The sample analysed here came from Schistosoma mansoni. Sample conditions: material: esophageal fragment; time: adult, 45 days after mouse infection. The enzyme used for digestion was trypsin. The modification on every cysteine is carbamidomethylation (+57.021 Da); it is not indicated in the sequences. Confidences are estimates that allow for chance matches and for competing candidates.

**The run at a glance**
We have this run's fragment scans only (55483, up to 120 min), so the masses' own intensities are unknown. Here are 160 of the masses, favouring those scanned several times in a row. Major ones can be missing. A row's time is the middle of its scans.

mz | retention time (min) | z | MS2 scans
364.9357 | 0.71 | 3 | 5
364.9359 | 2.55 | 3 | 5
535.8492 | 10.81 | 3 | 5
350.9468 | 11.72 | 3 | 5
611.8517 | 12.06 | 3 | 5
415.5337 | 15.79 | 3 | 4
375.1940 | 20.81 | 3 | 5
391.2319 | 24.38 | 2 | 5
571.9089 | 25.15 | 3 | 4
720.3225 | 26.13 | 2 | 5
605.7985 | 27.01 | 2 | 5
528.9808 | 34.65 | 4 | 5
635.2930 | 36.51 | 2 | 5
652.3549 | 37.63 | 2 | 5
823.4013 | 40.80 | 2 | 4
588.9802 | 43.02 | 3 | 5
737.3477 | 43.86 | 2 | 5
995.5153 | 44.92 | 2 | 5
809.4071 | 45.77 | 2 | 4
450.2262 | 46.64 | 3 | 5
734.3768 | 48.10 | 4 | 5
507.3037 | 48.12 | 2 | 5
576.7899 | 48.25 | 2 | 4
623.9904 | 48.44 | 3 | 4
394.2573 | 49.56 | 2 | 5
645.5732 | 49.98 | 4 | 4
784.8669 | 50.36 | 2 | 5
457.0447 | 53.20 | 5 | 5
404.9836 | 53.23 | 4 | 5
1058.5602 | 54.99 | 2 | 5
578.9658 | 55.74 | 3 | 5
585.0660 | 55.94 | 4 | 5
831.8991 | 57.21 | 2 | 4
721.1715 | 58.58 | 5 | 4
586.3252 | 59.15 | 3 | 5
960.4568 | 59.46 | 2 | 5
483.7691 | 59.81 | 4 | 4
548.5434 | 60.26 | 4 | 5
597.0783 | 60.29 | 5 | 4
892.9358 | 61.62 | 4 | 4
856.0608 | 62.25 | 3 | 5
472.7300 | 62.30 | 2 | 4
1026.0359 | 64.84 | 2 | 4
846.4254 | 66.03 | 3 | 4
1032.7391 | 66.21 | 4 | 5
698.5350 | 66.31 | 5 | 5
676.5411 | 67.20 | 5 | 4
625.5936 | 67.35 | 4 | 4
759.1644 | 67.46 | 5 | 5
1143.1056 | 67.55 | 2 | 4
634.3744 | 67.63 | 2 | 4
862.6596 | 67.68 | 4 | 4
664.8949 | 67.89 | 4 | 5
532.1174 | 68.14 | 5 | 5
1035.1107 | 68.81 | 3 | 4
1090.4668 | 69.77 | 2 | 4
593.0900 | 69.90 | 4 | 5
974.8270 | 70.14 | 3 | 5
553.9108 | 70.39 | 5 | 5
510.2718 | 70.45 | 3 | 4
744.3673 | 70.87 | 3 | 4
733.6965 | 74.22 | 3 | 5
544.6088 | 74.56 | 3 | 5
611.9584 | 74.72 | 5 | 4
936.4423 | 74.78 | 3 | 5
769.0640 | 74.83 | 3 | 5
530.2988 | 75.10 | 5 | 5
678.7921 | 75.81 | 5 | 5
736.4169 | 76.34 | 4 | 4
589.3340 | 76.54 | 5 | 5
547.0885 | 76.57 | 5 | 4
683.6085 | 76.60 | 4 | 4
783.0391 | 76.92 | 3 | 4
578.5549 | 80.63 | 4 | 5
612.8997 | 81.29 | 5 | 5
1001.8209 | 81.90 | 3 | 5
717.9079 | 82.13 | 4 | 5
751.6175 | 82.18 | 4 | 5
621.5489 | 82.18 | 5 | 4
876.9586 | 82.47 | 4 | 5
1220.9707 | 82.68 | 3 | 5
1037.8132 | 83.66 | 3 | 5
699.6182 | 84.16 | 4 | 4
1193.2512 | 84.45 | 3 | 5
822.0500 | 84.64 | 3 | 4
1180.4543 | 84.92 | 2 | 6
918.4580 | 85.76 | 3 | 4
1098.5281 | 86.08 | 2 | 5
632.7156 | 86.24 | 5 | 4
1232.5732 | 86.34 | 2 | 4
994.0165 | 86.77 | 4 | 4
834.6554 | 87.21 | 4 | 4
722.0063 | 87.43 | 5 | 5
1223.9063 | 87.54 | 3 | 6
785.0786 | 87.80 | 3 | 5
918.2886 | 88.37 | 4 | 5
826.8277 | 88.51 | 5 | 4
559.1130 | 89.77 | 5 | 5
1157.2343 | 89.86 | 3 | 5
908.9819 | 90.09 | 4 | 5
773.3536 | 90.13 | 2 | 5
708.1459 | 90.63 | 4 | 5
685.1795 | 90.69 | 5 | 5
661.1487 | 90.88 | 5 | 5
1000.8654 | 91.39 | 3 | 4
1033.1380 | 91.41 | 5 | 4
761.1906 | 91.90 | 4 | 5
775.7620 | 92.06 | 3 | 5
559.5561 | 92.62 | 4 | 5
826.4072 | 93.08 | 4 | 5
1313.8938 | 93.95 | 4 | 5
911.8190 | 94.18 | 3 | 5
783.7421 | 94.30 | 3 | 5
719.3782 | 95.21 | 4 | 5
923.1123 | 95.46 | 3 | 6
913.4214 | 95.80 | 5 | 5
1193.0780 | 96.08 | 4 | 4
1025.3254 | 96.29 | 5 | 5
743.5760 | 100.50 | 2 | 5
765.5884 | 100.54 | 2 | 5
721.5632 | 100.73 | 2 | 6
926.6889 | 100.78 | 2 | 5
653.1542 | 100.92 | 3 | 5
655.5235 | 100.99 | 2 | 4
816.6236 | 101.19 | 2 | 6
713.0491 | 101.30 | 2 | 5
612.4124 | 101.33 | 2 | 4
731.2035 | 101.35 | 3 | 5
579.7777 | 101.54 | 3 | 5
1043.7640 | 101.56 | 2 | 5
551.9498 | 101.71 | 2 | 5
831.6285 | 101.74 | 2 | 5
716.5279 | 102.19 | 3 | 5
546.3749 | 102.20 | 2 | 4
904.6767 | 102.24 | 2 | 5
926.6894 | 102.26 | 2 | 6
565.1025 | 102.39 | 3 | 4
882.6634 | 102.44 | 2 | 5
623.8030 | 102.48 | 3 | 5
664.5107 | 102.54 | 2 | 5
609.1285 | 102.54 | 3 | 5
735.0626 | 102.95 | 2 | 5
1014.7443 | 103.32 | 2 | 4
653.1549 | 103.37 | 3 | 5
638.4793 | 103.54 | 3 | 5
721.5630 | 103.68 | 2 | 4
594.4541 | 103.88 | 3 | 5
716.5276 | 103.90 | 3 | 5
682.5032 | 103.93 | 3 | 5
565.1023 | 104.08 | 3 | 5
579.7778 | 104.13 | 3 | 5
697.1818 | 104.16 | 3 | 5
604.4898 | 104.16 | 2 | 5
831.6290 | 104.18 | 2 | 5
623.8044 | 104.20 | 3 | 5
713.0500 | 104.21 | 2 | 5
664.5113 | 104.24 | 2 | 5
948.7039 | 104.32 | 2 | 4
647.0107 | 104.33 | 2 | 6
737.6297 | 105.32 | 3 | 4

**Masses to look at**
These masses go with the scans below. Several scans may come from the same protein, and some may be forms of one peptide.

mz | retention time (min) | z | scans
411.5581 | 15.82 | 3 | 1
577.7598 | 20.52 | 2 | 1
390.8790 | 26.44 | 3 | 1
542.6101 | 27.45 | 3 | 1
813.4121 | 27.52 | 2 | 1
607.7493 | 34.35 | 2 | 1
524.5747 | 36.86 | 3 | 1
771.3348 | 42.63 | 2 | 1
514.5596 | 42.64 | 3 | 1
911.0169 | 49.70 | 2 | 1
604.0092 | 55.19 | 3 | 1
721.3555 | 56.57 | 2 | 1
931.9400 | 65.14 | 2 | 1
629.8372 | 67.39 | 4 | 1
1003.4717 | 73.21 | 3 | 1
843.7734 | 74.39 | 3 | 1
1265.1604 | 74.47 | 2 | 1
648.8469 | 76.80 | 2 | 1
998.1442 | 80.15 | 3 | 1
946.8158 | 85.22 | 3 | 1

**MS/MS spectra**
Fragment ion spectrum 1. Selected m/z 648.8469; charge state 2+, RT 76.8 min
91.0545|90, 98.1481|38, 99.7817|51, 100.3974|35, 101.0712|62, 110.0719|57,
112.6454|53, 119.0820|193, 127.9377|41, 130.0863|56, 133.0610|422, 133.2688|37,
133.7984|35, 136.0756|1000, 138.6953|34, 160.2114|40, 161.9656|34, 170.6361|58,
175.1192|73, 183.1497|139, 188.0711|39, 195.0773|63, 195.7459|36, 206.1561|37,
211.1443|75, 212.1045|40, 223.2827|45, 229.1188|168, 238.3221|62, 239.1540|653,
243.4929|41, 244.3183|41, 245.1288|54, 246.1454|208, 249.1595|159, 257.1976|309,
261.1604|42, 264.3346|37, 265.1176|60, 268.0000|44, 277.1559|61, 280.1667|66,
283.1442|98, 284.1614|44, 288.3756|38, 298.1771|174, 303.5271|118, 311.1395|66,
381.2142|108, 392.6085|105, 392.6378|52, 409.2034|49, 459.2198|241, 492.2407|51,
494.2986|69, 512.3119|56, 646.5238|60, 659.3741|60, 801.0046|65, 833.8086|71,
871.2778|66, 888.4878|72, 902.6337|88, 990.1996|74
Annotated peaks:
133.0610,y1 +N
246.1454,y2 +L
409.2034,y3 +Y
888.4878,b8
229.1188,y2-NH3
212.1045,b2-H2O
280.1667,int. PLS-H2O
298.1771,int. PLS
512.3119,int. PLSTL
659.3741,int. PLSTLF
101.0712,immonium Q
136.0756,immonium Y
Plausible peptides: {"TQPLSTLFYLN": 0.35, "none of these": 0.65}
Source protein: Putative collagen alpha-1(V) chain (G4V8A8), if the peptide is right

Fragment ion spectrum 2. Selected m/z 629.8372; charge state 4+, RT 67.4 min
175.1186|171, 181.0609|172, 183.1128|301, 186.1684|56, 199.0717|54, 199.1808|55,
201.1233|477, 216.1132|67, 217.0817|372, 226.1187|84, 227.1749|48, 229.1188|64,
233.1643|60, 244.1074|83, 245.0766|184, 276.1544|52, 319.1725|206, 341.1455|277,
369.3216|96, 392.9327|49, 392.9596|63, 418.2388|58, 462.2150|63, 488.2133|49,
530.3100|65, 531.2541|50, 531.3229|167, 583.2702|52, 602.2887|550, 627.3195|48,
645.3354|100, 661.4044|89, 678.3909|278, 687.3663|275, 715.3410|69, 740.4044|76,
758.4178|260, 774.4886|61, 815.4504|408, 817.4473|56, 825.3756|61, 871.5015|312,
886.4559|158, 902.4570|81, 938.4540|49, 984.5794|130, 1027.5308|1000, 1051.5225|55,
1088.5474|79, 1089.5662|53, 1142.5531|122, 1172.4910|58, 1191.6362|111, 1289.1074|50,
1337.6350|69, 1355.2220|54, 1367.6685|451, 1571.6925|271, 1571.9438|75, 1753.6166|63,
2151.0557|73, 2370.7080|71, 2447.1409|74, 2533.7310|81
Annotated peaks:
175.1186,y1 +R
319.1725,y3 +GS
418.2388,y4 +V
531.3229,y5 +L
678.3909,y6 +F
815.4504,y7 +H
1027.5308,y9 +PD
1142.5531,y10 +D
1367.6685,y12 +PQ
229.1188,b2 +EV
645.3354,b6-H2O
758.4178,b7-H2O
871.5015,b8-H2O
984.5794,b9-H2O
201.1233,a2
199.1808,int. II-CO
226.1187,int. PQ
227.1749,int. II
341.1455,int. PQD
488.2133,int. FPQD
661.4044,int. PIHSII
Plausible peptides: {"EVPIHSIILFPQDPDHFLVGSR": 0.90}
Source protein: WD40 repeat-containing protein SMU1 (G4VDI6)

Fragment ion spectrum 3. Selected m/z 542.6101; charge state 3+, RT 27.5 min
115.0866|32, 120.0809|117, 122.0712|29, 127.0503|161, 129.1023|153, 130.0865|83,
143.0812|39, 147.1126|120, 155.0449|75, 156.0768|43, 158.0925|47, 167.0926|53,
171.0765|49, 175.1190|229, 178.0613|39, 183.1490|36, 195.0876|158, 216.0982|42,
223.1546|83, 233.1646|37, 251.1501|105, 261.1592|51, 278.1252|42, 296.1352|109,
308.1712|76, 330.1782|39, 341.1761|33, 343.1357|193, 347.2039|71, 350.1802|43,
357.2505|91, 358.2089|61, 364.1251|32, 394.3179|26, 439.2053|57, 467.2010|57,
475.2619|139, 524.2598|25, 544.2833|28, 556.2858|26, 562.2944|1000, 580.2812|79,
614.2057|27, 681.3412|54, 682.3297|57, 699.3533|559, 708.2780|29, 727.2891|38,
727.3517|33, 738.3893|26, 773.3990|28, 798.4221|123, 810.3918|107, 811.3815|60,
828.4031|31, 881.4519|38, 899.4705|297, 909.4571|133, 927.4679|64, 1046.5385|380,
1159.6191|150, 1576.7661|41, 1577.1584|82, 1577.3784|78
Annotated peaks:
175.1190,y1 +R
347.2039,y3 +TA
475.2619,y4 +Q
562.2944,y5 +S
699.3533,y6 +H
350.1802,y6++
798.4221,y7 +V
899.4705,y8 +T
1046.5385,y9 +F
1159.6191,y10 +L
467.2010,b5
580.2812,b6 +L
727.3517,b7 +F
828.4031,b8 +T
927.4679,b9 +V
158.0925,y1-NH3
330.1782,y3-NH3
544.2833,y5-H2O
681.3412,y6-H2O
682.3297,y6-NH3
341.1761,y6-H2O++
881.4519,y8-H2O
155.0449,b2-NH3
810.3918,b8-H2O
909.4571,b9-H2O
439.2053,a5
167.0926,int. GH-CO
195.0876,int. GH
216.0982,int. NT
223.1546,int. HL-CO
233.1646,int. LF-CO
251.1501,int. HL
261.1592,int. LF
278.1252,int. TGH-H2O
296.1352,int. TGH
308.1712,int. GHL
120.0809,immonium F
Plausible peptides: {"GNTGHLFTVHSQTAR": 0.99}
Source protein: Putative collagen alpha-1(V) chain (G4V8A8)

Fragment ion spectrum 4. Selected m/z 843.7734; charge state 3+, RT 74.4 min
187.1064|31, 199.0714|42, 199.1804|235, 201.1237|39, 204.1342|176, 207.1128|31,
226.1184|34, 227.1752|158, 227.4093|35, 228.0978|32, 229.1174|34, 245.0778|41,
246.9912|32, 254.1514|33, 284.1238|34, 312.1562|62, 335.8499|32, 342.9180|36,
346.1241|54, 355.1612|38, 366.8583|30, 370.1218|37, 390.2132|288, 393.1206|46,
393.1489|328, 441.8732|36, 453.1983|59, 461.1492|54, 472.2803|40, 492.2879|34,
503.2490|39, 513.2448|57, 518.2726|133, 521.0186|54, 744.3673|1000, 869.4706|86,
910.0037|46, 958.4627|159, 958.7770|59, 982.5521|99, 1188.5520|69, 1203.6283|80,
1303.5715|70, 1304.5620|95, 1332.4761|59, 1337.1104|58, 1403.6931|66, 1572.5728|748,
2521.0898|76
Annotated peaks:
204.1342,y2 +GK
390.2132,y3 +W
518.2726,y5 +GA
744.3673,y7 +PE
958.4627,y9 +DV
1188.5520,y11 +TE
1303.5715,y12 +D
227.1752,b2 +LI
472.2803,b5 +GTS
187.1064,y2-NH3
869.4706,b10-H2O
982.5521,b11-H2O
199.1804,a2
201.1237,int. SL
229.1174,int. LD
245.0778,int. ED
284.1238,int. PEG
312.1562,int. DVP
346.1241,int. DTE
355.1612,int. PEGA
461.1492,int. DTED
Plausible peptides: {"LIGTSVASASLLLDTEDVPEGAWGK": 0.90}
Source protein: Coatomer subunit alpha (A0A5K4F234)

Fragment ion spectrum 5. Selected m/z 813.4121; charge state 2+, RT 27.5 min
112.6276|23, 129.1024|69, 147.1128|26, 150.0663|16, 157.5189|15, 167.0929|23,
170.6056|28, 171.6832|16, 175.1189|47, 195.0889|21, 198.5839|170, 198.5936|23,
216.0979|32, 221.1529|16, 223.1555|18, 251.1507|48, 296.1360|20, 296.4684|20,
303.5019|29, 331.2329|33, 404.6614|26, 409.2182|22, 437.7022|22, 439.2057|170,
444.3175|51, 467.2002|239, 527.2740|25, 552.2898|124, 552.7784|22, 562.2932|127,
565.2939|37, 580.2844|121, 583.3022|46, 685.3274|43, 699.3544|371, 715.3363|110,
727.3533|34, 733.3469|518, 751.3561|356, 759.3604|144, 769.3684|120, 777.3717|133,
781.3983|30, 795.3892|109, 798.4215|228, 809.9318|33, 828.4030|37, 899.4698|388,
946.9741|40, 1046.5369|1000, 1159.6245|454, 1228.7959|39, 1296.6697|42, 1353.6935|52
The same neutral mass as scan 3, in a different charge state and at about the same time. The peaks in common include that scan's b8, y1, y5, y6, y7, y8, y9 and y10.
Annotated peaks:
175.1189,y1 +R
562.2932,y5
699.3544,y6 +H
798.4215,y7 +V
899.4698,y8 +T
1046.5369,y9 +F
1159.6245,y10 +L
1296.6697,y11 +H
1353.6935,y12 +G
467.2002,b5
580.2844,b6 +L
727.3533,b7 +F
828.4030,b8 +T
781.3983,y7-NH3
439.2057,a5
552.2898,a6
167.0929,int. GH-CO
195.0889,int. GH
216.0979,int. NT
223.1555,int. HL-CO
251.1507,int. HL
296.1360,int. TGH
409.2182,int. TGHL
Plausible peptides: {"GNTGHLFTVHSQTAR": 0.99}
Source protein: Putative collagen alpha-1(V) chain (G4V8A8)

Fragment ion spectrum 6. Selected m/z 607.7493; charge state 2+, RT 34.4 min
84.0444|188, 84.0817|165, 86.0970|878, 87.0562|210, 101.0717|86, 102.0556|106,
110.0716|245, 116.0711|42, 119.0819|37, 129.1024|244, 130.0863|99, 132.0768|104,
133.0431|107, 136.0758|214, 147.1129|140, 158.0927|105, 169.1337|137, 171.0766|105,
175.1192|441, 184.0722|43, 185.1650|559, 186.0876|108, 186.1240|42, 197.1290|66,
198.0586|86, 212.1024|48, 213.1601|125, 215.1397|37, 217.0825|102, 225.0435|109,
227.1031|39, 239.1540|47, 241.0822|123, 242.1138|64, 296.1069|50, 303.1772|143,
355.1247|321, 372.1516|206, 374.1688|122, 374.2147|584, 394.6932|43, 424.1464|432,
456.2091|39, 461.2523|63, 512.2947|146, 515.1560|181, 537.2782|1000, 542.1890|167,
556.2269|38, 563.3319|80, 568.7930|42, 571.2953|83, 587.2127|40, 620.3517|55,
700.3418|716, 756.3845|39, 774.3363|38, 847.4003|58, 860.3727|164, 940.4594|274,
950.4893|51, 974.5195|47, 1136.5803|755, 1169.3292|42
Annotated peaks:
175.1192,y1 +R
303.1772,y2 +Q
374.2147,y3 +A
537.2782,y4 +Y
700.3418,y5 +Y
860.3727,y6 +C
241.0822,b2 +[-17.0265]-QE
355.1247,b3 +N
515.1560,b4 +C
158.0927,y1-NH3
84.0444,a1
87.0562,immonium N
101.0717,immonium Q
102.0556,immonium E
133.0431,immonium C(cam)
136.0758,immonium Y
Plausible peptides: {"[-17.0265]-QENCYYAQR": 0.99}
Source protein: Putative collagen alpha-1(V) chain (G4V8A8)

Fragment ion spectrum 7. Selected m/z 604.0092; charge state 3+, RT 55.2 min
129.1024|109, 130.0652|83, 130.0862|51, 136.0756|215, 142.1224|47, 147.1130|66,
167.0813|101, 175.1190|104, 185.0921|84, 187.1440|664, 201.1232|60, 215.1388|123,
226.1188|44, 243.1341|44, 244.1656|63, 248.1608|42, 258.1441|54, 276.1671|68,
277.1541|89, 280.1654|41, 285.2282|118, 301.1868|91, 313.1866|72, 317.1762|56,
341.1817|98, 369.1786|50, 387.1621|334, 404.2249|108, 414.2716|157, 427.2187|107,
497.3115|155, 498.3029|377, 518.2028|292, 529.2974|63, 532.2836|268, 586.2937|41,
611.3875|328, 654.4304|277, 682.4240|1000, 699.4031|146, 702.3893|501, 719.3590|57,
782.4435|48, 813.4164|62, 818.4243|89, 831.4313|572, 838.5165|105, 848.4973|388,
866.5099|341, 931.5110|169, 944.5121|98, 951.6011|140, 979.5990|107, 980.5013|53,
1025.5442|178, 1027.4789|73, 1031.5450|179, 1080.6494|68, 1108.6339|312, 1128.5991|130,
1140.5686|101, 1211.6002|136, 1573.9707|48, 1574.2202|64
Annotated peaks:
175.1190,y1 +R
276.1671,y2 +T
404.2249,y3 +Q
532.2836,y4 +Q
702.3893,y6 +VA
831.4313,y7 +E
944.5121,y8 +I
1031.5450,y9 +S
1128.5991,y10 +P
498.3029,b4
611.3875,b5 +L
682.4240,b6 +A
866.5099,b8 +PS
979.5990,b9 +I
1108.6339,b10 +E
586.2937,y5-NH3
813.4164,y7-H2O
848.4973,b8-H2O
654.4304,a6
838.5165,a8
951.6011,a9
167.0813,int. PS-H2O
185.0921,int. PS
201.1232,int. SI
215.1388,int. IE-CO
243.1341,int. IE
427.2187,int. PSIE
Plausible peptides: {"RLLDLAPSIEVAQQTR": 0.99}
Source protein: Coatomer subunit alpha (A0A5K4F234)

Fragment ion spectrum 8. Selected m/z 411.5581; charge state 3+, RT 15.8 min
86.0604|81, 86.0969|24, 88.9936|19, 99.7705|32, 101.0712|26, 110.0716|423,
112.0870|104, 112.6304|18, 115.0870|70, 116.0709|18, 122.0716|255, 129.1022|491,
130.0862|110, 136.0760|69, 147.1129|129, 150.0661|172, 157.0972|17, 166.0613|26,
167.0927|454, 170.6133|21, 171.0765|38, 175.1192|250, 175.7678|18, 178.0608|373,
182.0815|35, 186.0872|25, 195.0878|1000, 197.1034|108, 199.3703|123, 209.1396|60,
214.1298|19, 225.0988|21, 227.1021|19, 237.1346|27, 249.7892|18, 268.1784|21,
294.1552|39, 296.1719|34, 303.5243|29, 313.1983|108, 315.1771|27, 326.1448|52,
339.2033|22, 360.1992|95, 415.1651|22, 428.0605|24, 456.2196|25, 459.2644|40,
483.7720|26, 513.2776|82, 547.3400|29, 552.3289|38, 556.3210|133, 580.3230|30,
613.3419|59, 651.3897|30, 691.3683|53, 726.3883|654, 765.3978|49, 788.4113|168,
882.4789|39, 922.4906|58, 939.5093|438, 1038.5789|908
Annotated peaks:
175.1192,y1 +R
360.1992,y3 +GQ
459.2644,y4 +V
556.3210,y5 +P
613.3419,y6 +G
726.3883,y7 +P[+15.9949]
882.4789,y8 +R
939.5093,y9 +G
1038.5789,y10 +V
195.0878,b2 +GH
294.1552,b3 +V
922.4906,y9-NH3
167.0927,a2
129.1022,int. VG-CO
157.0972,int. VG
171.0765,int. P[+15.9949]G
186.0872,int. GQ
209.1396,int. HV-CO
214.1298,int. GR
237.1346,int. HV
313.1983,int. VGR
101.0712,immonium Q
110.0716,immonium H
112.0870,immonium R-NH3
Plausible peptides: {"GHVGRP[+15.9949]GPVGQR": 0.75, "none of these": 0.25}
Source protein: Putative collagen alpha-1(V) chain (G4V8A8), if the peptide is right

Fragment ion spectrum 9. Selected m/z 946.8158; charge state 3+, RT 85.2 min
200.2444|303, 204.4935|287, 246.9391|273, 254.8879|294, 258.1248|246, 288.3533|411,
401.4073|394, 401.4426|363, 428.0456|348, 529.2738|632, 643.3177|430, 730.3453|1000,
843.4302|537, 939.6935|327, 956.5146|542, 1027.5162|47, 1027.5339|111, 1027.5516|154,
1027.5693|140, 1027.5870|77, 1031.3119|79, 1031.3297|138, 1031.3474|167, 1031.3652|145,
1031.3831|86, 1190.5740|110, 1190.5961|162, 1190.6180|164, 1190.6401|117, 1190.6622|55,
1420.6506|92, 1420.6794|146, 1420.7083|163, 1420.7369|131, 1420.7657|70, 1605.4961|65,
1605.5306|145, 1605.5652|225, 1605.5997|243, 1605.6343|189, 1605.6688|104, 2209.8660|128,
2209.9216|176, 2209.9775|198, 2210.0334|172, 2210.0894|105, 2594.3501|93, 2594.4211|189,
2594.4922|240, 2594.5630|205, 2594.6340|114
Annotated peaks:
529.2738,y4
643.3177,y5 +N
730.3453,y6 +S
843.4302,y7 +L
956.5146,y8 +I
1027.5516,y9 +A
1190.6180,y10 +Y
Plausible peptides: {"ITSSASDAVAAFGQIASAYAILSNPEQR": 0.90}
Source protein: Putative dnaj (Hsp40) homolog, subfamily C, member (A0A3Q0KP87)

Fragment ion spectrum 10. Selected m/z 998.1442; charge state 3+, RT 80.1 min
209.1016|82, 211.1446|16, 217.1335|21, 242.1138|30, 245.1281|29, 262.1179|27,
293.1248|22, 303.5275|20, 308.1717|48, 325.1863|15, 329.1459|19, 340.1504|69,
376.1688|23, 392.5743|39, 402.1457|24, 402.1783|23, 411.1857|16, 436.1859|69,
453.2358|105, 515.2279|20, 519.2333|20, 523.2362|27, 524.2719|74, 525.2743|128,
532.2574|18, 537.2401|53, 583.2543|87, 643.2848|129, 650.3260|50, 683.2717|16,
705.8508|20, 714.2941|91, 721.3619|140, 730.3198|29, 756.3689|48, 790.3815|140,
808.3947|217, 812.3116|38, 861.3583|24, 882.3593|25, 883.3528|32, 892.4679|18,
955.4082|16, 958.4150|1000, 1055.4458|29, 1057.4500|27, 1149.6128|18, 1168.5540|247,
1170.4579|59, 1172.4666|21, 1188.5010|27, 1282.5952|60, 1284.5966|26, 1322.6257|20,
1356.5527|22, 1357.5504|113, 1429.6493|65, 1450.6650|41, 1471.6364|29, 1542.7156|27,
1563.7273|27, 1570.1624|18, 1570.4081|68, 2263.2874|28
Annotated peaks:
436.1859,y3 +CEK
583.2543,y4 +F
714.2941,y5 +M
861.3583,y6 +F
958.4150,y7 +P
1168.5540,y9 +PI
1282.5952,y10 +N
1429.6493,y11 +F
209.1016,b2 +AH
308.1717,b3 +V
537.2401,b5 +ND
650.3260,b6 +L
721.3619,b7 +A
808.3947,b8 +S
1322.6257,b13
1450.6650,b14 +Q
519.2333,b5-H2O
790.3815,b8-H2O
211.1446,int. PI
217.1335,int. PF-CO
242.1138,int. SPG
245.1281,int. PF
262.1179,int. FN
325.1863,int. NPI
329.1459,int. VND
376.1688,int. PFM
402.1457,int. PGSC
402.1783,int. CLQ
515.2279,int. PGSCL
523.2362,int. PFMF
643.2848,int. PGSCLQ
683.2717,int. PFMFC
812.3116,int. PFMFCE
Plausible peptides: {"AHVNDLASPGSCLQLFNPIPFMFCEK": 0.99}
Source protein: Putative collagen alpha-1(V) chain (G4V8A8)

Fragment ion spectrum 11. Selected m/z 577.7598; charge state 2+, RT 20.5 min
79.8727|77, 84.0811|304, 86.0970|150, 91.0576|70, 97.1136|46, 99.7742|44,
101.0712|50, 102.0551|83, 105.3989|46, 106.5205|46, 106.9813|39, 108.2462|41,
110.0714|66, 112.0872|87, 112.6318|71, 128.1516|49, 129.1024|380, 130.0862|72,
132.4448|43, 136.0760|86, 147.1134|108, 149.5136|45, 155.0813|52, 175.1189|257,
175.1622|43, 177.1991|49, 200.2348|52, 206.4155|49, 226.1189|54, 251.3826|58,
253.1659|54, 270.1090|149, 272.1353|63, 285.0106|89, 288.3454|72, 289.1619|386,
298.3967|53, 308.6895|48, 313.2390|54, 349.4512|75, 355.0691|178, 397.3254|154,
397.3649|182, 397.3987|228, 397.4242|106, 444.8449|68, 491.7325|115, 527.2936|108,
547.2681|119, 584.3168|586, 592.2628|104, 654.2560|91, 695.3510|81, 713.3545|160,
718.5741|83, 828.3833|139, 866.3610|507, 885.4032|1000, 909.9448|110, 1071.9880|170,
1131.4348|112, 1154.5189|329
Annotated peaks:
175.1189,y1 +R
527.2936,y5
584.3168,y6 +G
713.3545,y7 +E
828.3833,y8 +D
885.4032,y9 +G
491.7325,y10++ +P
270.1090,b3 +GDP
695.3510,y7-H2O
102.0551,immonium E
112.0872,immonium R-NH3
Plausible peptides: {"GDPGDEGPTGPR": 0.99}
Source protein: Putative collagen alpha-1(V) chain (G4V8A8)

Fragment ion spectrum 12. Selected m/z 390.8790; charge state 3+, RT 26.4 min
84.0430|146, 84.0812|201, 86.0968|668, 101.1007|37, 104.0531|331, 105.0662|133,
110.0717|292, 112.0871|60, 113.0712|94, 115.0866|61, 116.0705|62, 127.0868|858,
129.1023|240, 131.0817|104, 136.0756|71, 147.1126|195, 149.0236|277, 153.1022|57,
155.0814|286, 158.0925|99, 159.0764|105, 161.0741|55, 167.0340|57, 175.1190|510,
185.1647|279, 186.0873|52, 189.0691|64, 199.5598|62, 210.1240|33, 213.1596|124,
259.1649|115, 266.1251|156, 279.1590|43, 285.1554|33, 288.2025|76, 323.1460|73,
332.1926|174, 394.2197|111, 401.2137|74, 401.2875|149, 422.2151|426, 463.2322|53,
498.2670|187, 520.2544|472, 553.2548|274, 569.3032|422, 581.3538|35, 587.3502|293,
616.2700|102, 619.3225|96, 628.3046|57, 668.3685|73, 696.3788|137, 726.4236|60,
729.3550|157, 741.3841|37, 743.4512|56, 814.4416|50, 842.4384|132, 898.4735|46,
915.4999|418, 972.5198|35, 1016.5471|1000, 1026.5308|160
Annotated peaks:
175.1190,y1 +R
288.2025,y2 +L
401.2875,y3 +L
587.3502,y5 +GE
743.4512,y6 +R
915.4999,y8 +GD
1016.5471,y9 +T
155.0814,b2 +GP
158.0925,y1-NH3
726.4236,y6-NH3
898.4735,y8-NH3
127.0868,a2
84.0430,immonium E-H2O
86.0968,immonium L/I
112.0871,immonium R-NH3
Plausible peptides: {"GPTGDRGELLR": 0.99}
Source protein: Putative collagen alpha-1(V) chain (G4V8A8)

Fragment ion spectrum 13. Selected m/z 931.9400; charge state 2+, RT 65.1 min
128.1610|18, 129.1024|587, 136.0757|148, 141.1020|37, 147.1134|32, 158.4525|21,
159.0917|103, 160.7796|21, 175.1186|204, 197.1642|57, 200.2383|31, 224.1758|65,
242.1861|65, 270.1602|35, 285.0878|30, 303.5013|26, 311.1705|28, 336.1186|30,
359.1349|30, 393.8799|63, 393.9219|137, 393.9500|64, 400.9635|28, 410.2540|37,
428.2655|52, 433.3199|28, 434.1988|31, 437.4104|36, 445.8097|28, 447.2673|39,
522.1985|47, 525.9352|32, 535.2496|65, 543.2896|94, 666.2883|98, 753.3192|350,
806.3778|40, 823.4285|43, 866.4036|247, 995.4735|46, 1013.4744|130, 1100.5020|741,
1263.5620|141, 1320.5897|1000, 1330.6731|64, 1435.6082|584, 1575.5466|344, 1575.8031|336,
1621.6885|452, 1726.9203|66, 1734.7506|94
Annotated peaks:
175.1186,y1 +R
434.1988,y4 +GSD
535.2496,y5 +T
666.2883,y6 +M
753.3192,y7 +S
866.4036,y8 +L
1013.4744,y9 +F
1100.5020,y10 +S
1263.5620,y11 +Y
1320.5897,y12 +G
1435.6082,y13 +D
1621.6885,y14 +W
242.1861,b2 +KL
428.2655,b3 +W
543.2896,b4 +D
995.4735,y9-H2O
224.1758,b2-H2O
410.2540,b3-H2O
336.1186,int. DGY
359.1349,int. WDG
522.1985,int. WDGY
136.0757,immonium Y
159.0917,immonium W
Plausible peptides: {"KLWDGYSFLSMTGSDR": 0.99}
Source protein: Putative collagen alpha-1(V) chain (G4V8A8)

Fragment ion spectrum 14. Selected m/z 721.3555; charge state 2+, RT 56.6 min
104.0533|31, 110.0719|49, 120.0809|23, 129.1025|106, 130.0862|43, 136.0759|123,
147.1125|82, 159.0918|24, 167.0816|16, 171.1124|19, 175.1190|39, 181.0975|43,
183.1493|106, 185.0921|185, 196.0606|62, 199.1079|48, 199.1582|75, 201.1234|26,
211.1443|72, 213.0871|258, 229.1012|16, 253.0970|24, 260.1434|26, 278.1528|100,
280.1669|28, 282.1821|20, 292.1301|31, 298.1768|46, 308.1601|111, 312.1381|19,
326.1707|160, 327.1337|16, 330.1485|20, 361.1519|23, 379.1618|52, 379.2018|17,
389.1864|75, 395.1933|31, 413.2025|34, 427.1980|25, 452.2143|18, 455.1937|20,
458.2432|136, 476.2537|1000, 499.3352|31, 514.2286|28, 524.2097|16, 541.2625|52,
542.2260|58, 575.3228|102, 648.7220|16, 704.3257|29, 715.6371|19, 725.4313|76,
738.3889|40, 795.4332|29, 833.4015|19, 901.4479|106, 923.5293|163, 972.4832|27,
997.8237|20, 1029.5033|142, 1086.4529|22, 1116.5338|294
Annotated peaks:
147.1125,y1 +K
278.1528,y2 +M
379.2018,y3 +T
476.2537,y4 +P
575.3228,y5 +V
738.3889,y6 +Y
901.4479,y7 +Y
972.4832,y8 +A
1029.5033,y9 +G
1116.5338,y10 +S
213.0871,b2 +DP
326.1707,b3 +L
413.2025,b4 +S
541.2625,b6 +GA
704.3257,b7 +Y
129.1025,y1-H2O
130.0862,y1-NH3
260.1434,y2-H2O
458.2432,y4-H2O
308.1601,b3-H2O
395.1933,b4-H2O
452.2143,b5-H2O
185.0921,a2
298.1768,a3
171.1124,int. PT-CO
181.0975,int. PT-H2O
183.1493,int. PL-CO
199.1079,int. PT
201.1234,int. LS
211.1443,int. PL
292.1301,int. GAY
312.1381,int. PTM-H2O
327.1337,int. YY
330.1485,int. PTM
379.1618,int. SGAY
455.1937,int. GAYY
104.0533,immonium M
136.0759,immonium Y
Plausible peptides: {"DPLSGAYYVPTMK": 0.99}
Source protein: Coatomer subunit alpha (A0A5K4F234)
Likely also present: APLITETASLELPTPEPVRK (3+), giving b3 282.1821, y4 499.3352, y6 725.4313, y8 923.5293

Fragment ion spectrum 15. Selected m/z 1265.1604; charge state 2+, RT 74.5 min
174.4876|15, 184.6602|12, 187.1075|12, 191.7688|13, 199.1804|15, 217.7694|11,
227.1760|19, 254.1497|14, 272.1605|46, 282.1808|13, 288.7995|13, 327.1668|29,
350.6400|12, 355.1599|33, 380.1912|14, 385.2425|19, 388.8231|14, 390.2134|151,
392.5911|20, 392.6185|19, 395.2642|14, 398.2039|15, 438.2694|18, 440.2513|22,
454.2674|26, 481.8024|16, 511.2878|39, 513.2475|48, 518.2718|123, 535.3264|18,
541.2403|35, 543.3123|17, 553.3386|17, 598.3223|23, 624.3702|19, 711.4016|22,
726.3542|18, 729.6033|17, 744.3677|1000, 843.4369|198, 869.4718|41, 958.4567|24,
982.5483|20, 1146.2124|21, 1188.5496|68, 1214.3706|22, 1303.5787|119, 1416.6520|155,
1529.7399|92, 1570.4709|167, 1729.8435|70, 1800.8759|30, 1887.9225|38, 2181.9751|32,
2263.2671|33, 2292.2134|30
The same neutral mass as scan 4, at another charge and at about the same time. Shared peaks include scan 4's b2, y3, y5, y7, y9, y11 and y12.
Annotated peaks:
390.2134,y3 +WGK
518.2718,y5 +GA
744.3677,y7 +PE
843.4369,y8 +V
958.4567,y9 +D
1188.5496,y11 +TE
1303.5787,y12 +D
1416.6520,y13 +L
1529.7399,y14 +L
1729.8435,y16 +SL
1800.8759,y17 +A
1887.9225,y18 +S
227.1760,b2 +LI
385.2425,b4 +GT
187.1075,y2-NH3
726.3542,y7-H2O
454.2674,b5-H2O
553.3386,b6-H2O
624.3702,b7-H2O
711.4016,b8-H2O
869.4718,b10-H2O
982.5483,b11-H2O
199.1804,a2
254.1497,int. IGT-H2O
272.1605,int. IGT
355.1599,int. PEGA
541.2403,int. PEGAW
Plausible peptides: {"LIGTSVASASLLLDTEDVPEGAWGK": 0.99}
Source protein: Coatomer subunit alpha (A0A5K4F234)

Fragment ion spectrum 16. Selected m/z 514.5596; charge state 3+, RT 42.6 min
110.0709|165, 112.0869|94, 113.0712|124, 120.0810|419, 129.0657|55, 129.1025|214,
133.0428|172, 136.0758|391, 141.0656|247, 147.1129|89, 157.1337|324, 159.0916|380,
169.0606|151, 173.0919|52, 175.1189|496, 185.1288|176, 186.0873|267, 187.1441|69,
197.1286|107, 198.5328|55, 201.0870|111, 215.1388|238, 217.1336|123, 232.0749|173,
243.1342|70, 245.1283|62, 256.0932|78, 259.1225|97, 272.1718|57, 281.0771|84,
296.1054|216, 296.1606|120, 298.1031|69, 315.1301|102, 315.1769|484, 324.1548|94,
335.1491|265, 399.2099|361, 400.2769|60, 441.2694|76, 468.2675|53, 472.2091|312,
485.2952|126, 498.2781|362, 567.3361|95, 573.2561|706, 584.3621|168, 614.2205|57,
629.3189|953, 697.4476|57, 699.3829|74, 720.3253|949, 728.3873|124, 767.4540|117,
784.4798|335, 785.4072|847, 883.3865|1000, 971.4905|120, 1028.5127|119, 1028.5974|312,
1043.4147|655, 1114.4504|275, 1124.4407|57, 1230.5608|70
Annotated peaks:
175.1189,y1 +R
335.1491,y2 +C
472.2091,y3 +H
573.2561,y4 +T
720.3253,y5 +F
883.3865,y6 +Y
1043.4147,y7 +C
1114.4504,y8 +A
186.0873,b2 +NA
315.1301,b3 +E
169.0606,b2-NH3
298.1031,b3-NH3
173.0919,int. AE-CO
201.0870,int. AE
215.1388,int. EL-CO
232.0749,int. AC
243.1342,int. EL
110.0709,immonium H
112.0869,immonium R-NH3
120.0810,immonium F
133.0428,immonium C(cam)
136.0758,immonium Y
Plausible peptides: {"NAELACYFTHCR": 0.99}
Source protein: Coatomer subunit alpha (A0A5K4F234)
Likely also present: LAQDSGWGVMVSHR (3+), giving b2 185.1288, y3 399.2099, y4 498.2781, y5 629.3189, y6 728.3873, y7 785.4072, y8 971.4905, y9 1028.5127, y11 1230.5608

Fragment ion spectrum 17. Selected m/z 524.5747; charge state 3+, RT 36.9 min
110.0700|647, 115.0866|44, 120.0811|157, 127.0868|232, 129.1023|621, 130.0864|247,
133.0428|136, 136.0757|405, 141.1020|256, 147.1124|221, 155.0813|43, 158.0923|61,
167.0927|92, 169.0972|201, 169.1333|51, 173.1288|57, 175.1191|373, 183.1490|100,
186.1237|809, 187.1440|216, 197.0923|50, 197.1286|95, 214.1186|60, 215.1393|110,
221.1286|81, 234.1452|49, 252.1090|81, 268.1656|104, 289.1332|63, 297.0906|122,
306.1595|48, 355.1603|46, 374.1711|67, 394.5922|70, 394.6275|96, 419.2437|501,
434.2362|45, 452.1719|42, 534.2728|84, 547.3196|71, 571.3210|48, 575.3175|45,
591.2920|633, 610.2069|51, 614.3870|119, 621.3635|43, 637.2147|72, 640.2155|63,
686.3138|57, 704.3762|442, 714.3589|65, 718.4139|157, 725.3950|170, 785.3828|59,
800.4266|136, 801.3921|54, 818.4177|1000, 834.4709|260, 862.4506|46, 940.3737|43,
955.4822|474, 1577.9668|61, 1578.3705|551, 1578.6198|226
Annotated peaks:
175.1191,y1 +R
306.1595,y2 +M
419.2437,y3 +I
534.2728,y4 +D
591.2920,y5 +G
704.3762,y6 +L
818.4177,y7 +N
955.4822,y8 +H
214.1186,b2 +NV
158.0923,y1-NH3
289.1332,y2-NH3
801.3921,y7-NH3
197.0923,b2-NH3
186.1237,a2
252.1090,int. HN
110.0700,immonium H
133.0428,immonium C(cam)
Plausible peptides: {"NVENCHNLGDIMR": 0.99}
Source protein: Translation initiation factor eIF2B subunit epsilon (G4LUC1)

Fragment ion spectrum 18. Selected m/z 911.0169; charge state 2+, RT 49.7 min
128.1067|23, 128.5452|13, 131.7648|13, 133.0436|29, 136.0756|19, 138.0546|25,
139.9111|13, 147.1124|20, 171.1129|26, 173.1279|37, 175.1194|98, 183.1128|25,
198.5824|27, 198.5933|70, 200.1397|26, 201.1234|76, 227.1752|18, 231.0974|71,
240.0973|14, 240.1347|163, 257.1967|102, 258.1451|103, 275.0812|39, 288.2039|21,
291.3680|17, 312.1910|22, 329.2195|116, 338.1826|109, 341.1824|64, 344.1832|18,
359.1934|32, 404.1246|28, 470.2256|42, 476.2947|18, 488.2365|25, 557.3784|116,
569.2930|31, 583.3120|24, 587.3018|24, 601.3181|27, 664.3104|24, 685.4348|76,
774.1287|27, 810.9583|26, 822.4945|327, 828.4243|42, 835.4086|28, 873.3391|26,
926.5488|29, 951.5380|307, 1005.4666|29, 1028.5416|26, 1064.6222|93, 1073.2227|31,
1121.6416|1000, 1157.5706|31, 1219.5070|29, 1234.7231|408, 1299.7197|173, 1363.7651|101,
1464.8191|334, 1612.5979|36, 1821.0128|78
Annotated peaks:
175.1194,y1 +R
288.2039,y2 +I
557.3784,y5 +GLV
685.4348,y6 +Q
822.4945,y7 +H
951.5380,y8 +E
1064.6222,y9 +I
1121.6416,y10 +G
1234.7231,y11 +I
1363.7651,y12 +E
1464.8191,y13 +T
810.9583,y15++ +GV
201.1234,b2 +VT
258.1451,b3 +G
587.3018,b6 +VTE
183.1128,b2-H2O
240.1347,b3-H2O
569.2930,b6-H2O
173.1279,a2
1821.0128,prec
171.1129,int. IG
231.0974,int. TE
344.1832,int. TEI
359.1934,int. TGVT
Plausible peptides: {"VTGVTEIGIEHQGLVIR": 0.99}
Source protein: Coatomer subunit alpha (A0A5K4F234)

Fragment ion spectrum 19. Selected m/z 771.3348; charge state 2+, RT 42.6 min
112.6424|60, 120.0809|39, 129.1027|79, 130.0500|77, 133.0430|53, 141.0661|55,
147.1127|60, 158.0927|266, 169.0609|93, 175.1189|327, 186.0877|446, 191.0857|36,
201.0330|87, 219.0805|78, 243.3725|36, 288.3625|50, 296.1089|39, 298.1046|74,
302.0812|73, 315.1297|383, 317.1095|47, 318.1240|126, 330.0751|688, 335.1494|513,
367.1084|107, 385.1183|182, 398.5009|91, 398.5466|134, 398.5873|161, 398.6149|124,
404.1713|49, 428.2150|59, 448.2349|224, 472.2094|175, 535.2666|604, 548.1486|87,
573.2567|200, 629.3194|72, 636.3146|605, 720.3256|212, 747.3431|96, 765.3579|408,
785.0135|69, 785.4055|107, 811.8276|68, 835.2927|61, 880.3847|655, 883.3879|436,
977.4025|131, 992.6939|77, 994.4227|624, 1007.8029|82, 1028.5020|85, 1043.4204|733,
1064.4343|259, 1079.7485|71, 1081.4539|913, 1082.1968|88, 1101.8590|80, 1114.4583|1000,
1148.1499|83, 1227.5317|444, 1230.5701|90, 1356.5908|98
The same neutral mass as scan 16, in a different charge state and at about the same time. Recurring here: scan 16's y1, y2, y3, y4, y5, y6, y7 and y8.
Annotated peaks:
175.1189,y1 +R
335.1494,y2 +C
472.2094,y3 +H
573.2567,y4 +T
720.3256,y5 +F
883.3879,y6 +Y
1043.4204,y7 +C
1114.4583,y8 +A
1227.5317,y9 +L
1356.5908,y10 +E
186.0877,b2 +NA
315.1297,b3 +E
428.2150,b4 +L
318.1240,y2-NH3
169.0609,b2-NH3
298.1046,b3-NH3
158.0927,a2
120.0809,immonium F
133.0430,immonium C(cam)
Plausible peptides: {"NAELACYFTHCR": 0.99}
Source protein: Coatomer subunit alpha (A0A5K4F234)

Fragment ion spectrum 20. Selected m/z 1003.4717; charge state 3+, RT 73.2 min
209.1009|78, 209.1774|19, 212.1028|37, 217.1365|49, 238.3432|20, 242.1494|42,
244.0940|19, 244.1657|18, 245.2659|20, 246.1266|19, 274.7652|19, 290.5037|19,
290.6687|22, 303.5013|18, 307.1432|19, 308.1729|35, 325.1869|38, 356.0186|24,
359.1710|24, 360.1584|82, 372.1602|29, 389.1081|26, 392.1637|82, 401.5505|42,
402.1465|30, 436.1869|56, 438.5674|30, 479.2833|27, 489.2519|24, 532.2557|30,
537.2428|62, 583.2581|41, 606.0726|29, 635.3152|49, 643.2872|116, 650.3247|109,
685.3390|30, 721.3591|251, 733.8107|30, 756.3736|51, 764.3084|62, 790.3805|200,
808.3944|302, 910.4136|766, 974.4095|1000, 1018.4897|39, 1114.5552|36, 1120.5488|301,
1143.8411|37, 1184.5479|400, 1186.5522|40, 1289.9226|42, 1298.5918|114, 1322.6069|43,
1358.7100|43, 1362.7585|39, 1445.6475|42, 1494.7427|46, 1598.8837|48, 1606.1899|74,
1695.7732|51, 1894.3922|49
Compared with scan 10, this peptide measures about 15.98 Da heavier. Shared peaks include scan 10's b3, b5, b6, b7, b8, b13, y3 and y4. Moved by the same mass: that scan's y7 to 974.4095, y9 to 1184.5479, y10 to 1298.5918, y11 to 1445.6475.
Annotated peaks:
436.1869,y3 +CEK
583.2581,y4 +F
974.4095,y7 +PFM[+15.9949]
1184.5479,y9 +PI
1298.5918,y10 +N
1445.6475,y11 +F
209.1009,b2 +AH
308.1729,b3 +V
537.2428,b5 +ND
650.3247,b6 +L
721.3591,b7 +A
808.3944,b8 +S
1322.6069,b13
910.4136,y7-CH4SO
1120.5488,y9-CH4SO
1494.7427,y12-CH4SO
790.3805,b8-H2O
212.1028,int. NP
242.1494,int. LQ
325.1869,int. NPI
359.1710,int. FNP
392.1637,int. PFM[+15.9949]
402.1465,int. PGSC
643.2872,int. PGSCLQ
Plausible peptides: {"AHVNDLASPGSCLQLFNPIPFM[+15.9949]FCEK": 0.99}
Source protein: Putative collagen alpha-1(V) chain (G4V8A8)

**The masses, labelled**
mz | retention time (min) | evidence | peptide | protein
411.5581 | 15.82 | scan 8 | GHVGRP[+15.9949]GPVGQR (uncertain) | Putative collagen alpha-1(V) chain (G4V8A8), if the peptide is right
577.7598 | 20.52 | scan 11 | GDPGDEGPTGPR | Putative collagen alpha-1(V) chain (G4V8A8)
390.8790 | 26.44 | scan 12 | GPTGDRGELLR | Putative collagen alpha-1(V) chain (G4V8A8)
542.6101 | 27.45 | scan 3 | GNTGHLFTVHSQTAR | Putative collagen alpha-1(V) chain (G4V8A8)
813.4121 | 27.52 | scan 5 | GNTGHLFTVHSQTAR | Putative collagen alpha-1(V) chain (G4V8A8)
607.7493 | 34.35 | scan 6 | [-17.0265]-QENCYYAQR | Putative collagen alpha-1(V) chain (G4V8A8)
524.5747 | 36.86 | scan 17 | NVENCHNLGDIMR | Translation initiation factor eIF2B subunit epsilon (G4LUC1)
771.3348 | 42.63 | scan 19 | NAELACYFTHCR | Coatomer subunit alpha (A0A5K4F234)
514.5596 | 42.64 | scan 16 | NAELACYFTHCR | Coatomer subunit alpha (A0A5K4F234)
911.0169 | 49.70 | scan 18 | VTGVTEIGIEHQGLVIR | Coatomer subunit alpha (A0A5K4F234)
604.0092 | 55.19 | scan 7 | RLLDLAPSIEVAQQTR | Coatomer subunit alpha (A0A5K4F234)
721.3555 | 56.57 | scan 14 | DPLSGAYYVPTMK | Coatomer subunit alpha (A0A5K4F234)
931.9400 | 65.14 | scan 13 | KLWDGYSFLSMTGSDR | Putative collagen alpha-1(V) chain (G4V8A8)
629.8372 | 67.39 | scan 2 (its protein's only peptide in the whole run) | EVPIHSIILFPQDPDHFLVGSR | WD40 repeat-containing protein SMU1 (G4VDI6) (rests on one peptide)
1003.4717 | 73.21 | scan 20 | AHVNDLASPGSCLQLFNPIPFM[+15.9949]FCEK | Putative collagen alpha-1(V) chain (G4V8A8)
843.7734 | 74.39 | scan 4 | LIGTSVASASLLLDTEDVPEGAWGK | Coatomer subunit alpha (A0A5K4F234)
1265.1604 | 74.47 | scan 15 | LIGTSVASASLLLDTEDVPEGAWGK | Coatomer subunit alpha (A0A5K4F234)
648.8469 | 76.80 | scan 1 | TQPLSTLFYLN (only a guess) | Putative collagen alpha-1(V) chain (G4V8A8), if the peptide is right
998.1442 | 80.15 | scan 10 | AHVNDLASPGSCLQLFNPIPFMFCEK | Putative collagen alpha-1(V) chain (G4V8A8)
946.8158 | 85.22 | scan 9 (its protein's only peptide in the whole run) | ITSSASDAVAAFGQIASAYAILSNPEQR | Putative dnaj (Hsp40) homolog, subfamily C, member (A0A3Q0KP87) (rests on one peptide)

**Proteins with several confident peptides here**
- Scans 3, 5, 6, 10, 11, 12, 13 and 20: 6 peptides of Putative collagen alpha-1(V) chain (G4V8A8). These scans cover residues 283-294, 1273-1283, 1542-1556 and 1566-1616 of its 1780 residues. Scans 1 and 8 may belong here too.
- Scans 4, 7, 14, 15, 16, 18 and 19: 5 peptides of Coatomer subunit alpha (A0A5K4F234). These scans cover residues 898-922, 1165-1176, 1208-1223, 1268-1280 and 1286-1302 of its 1306 residues.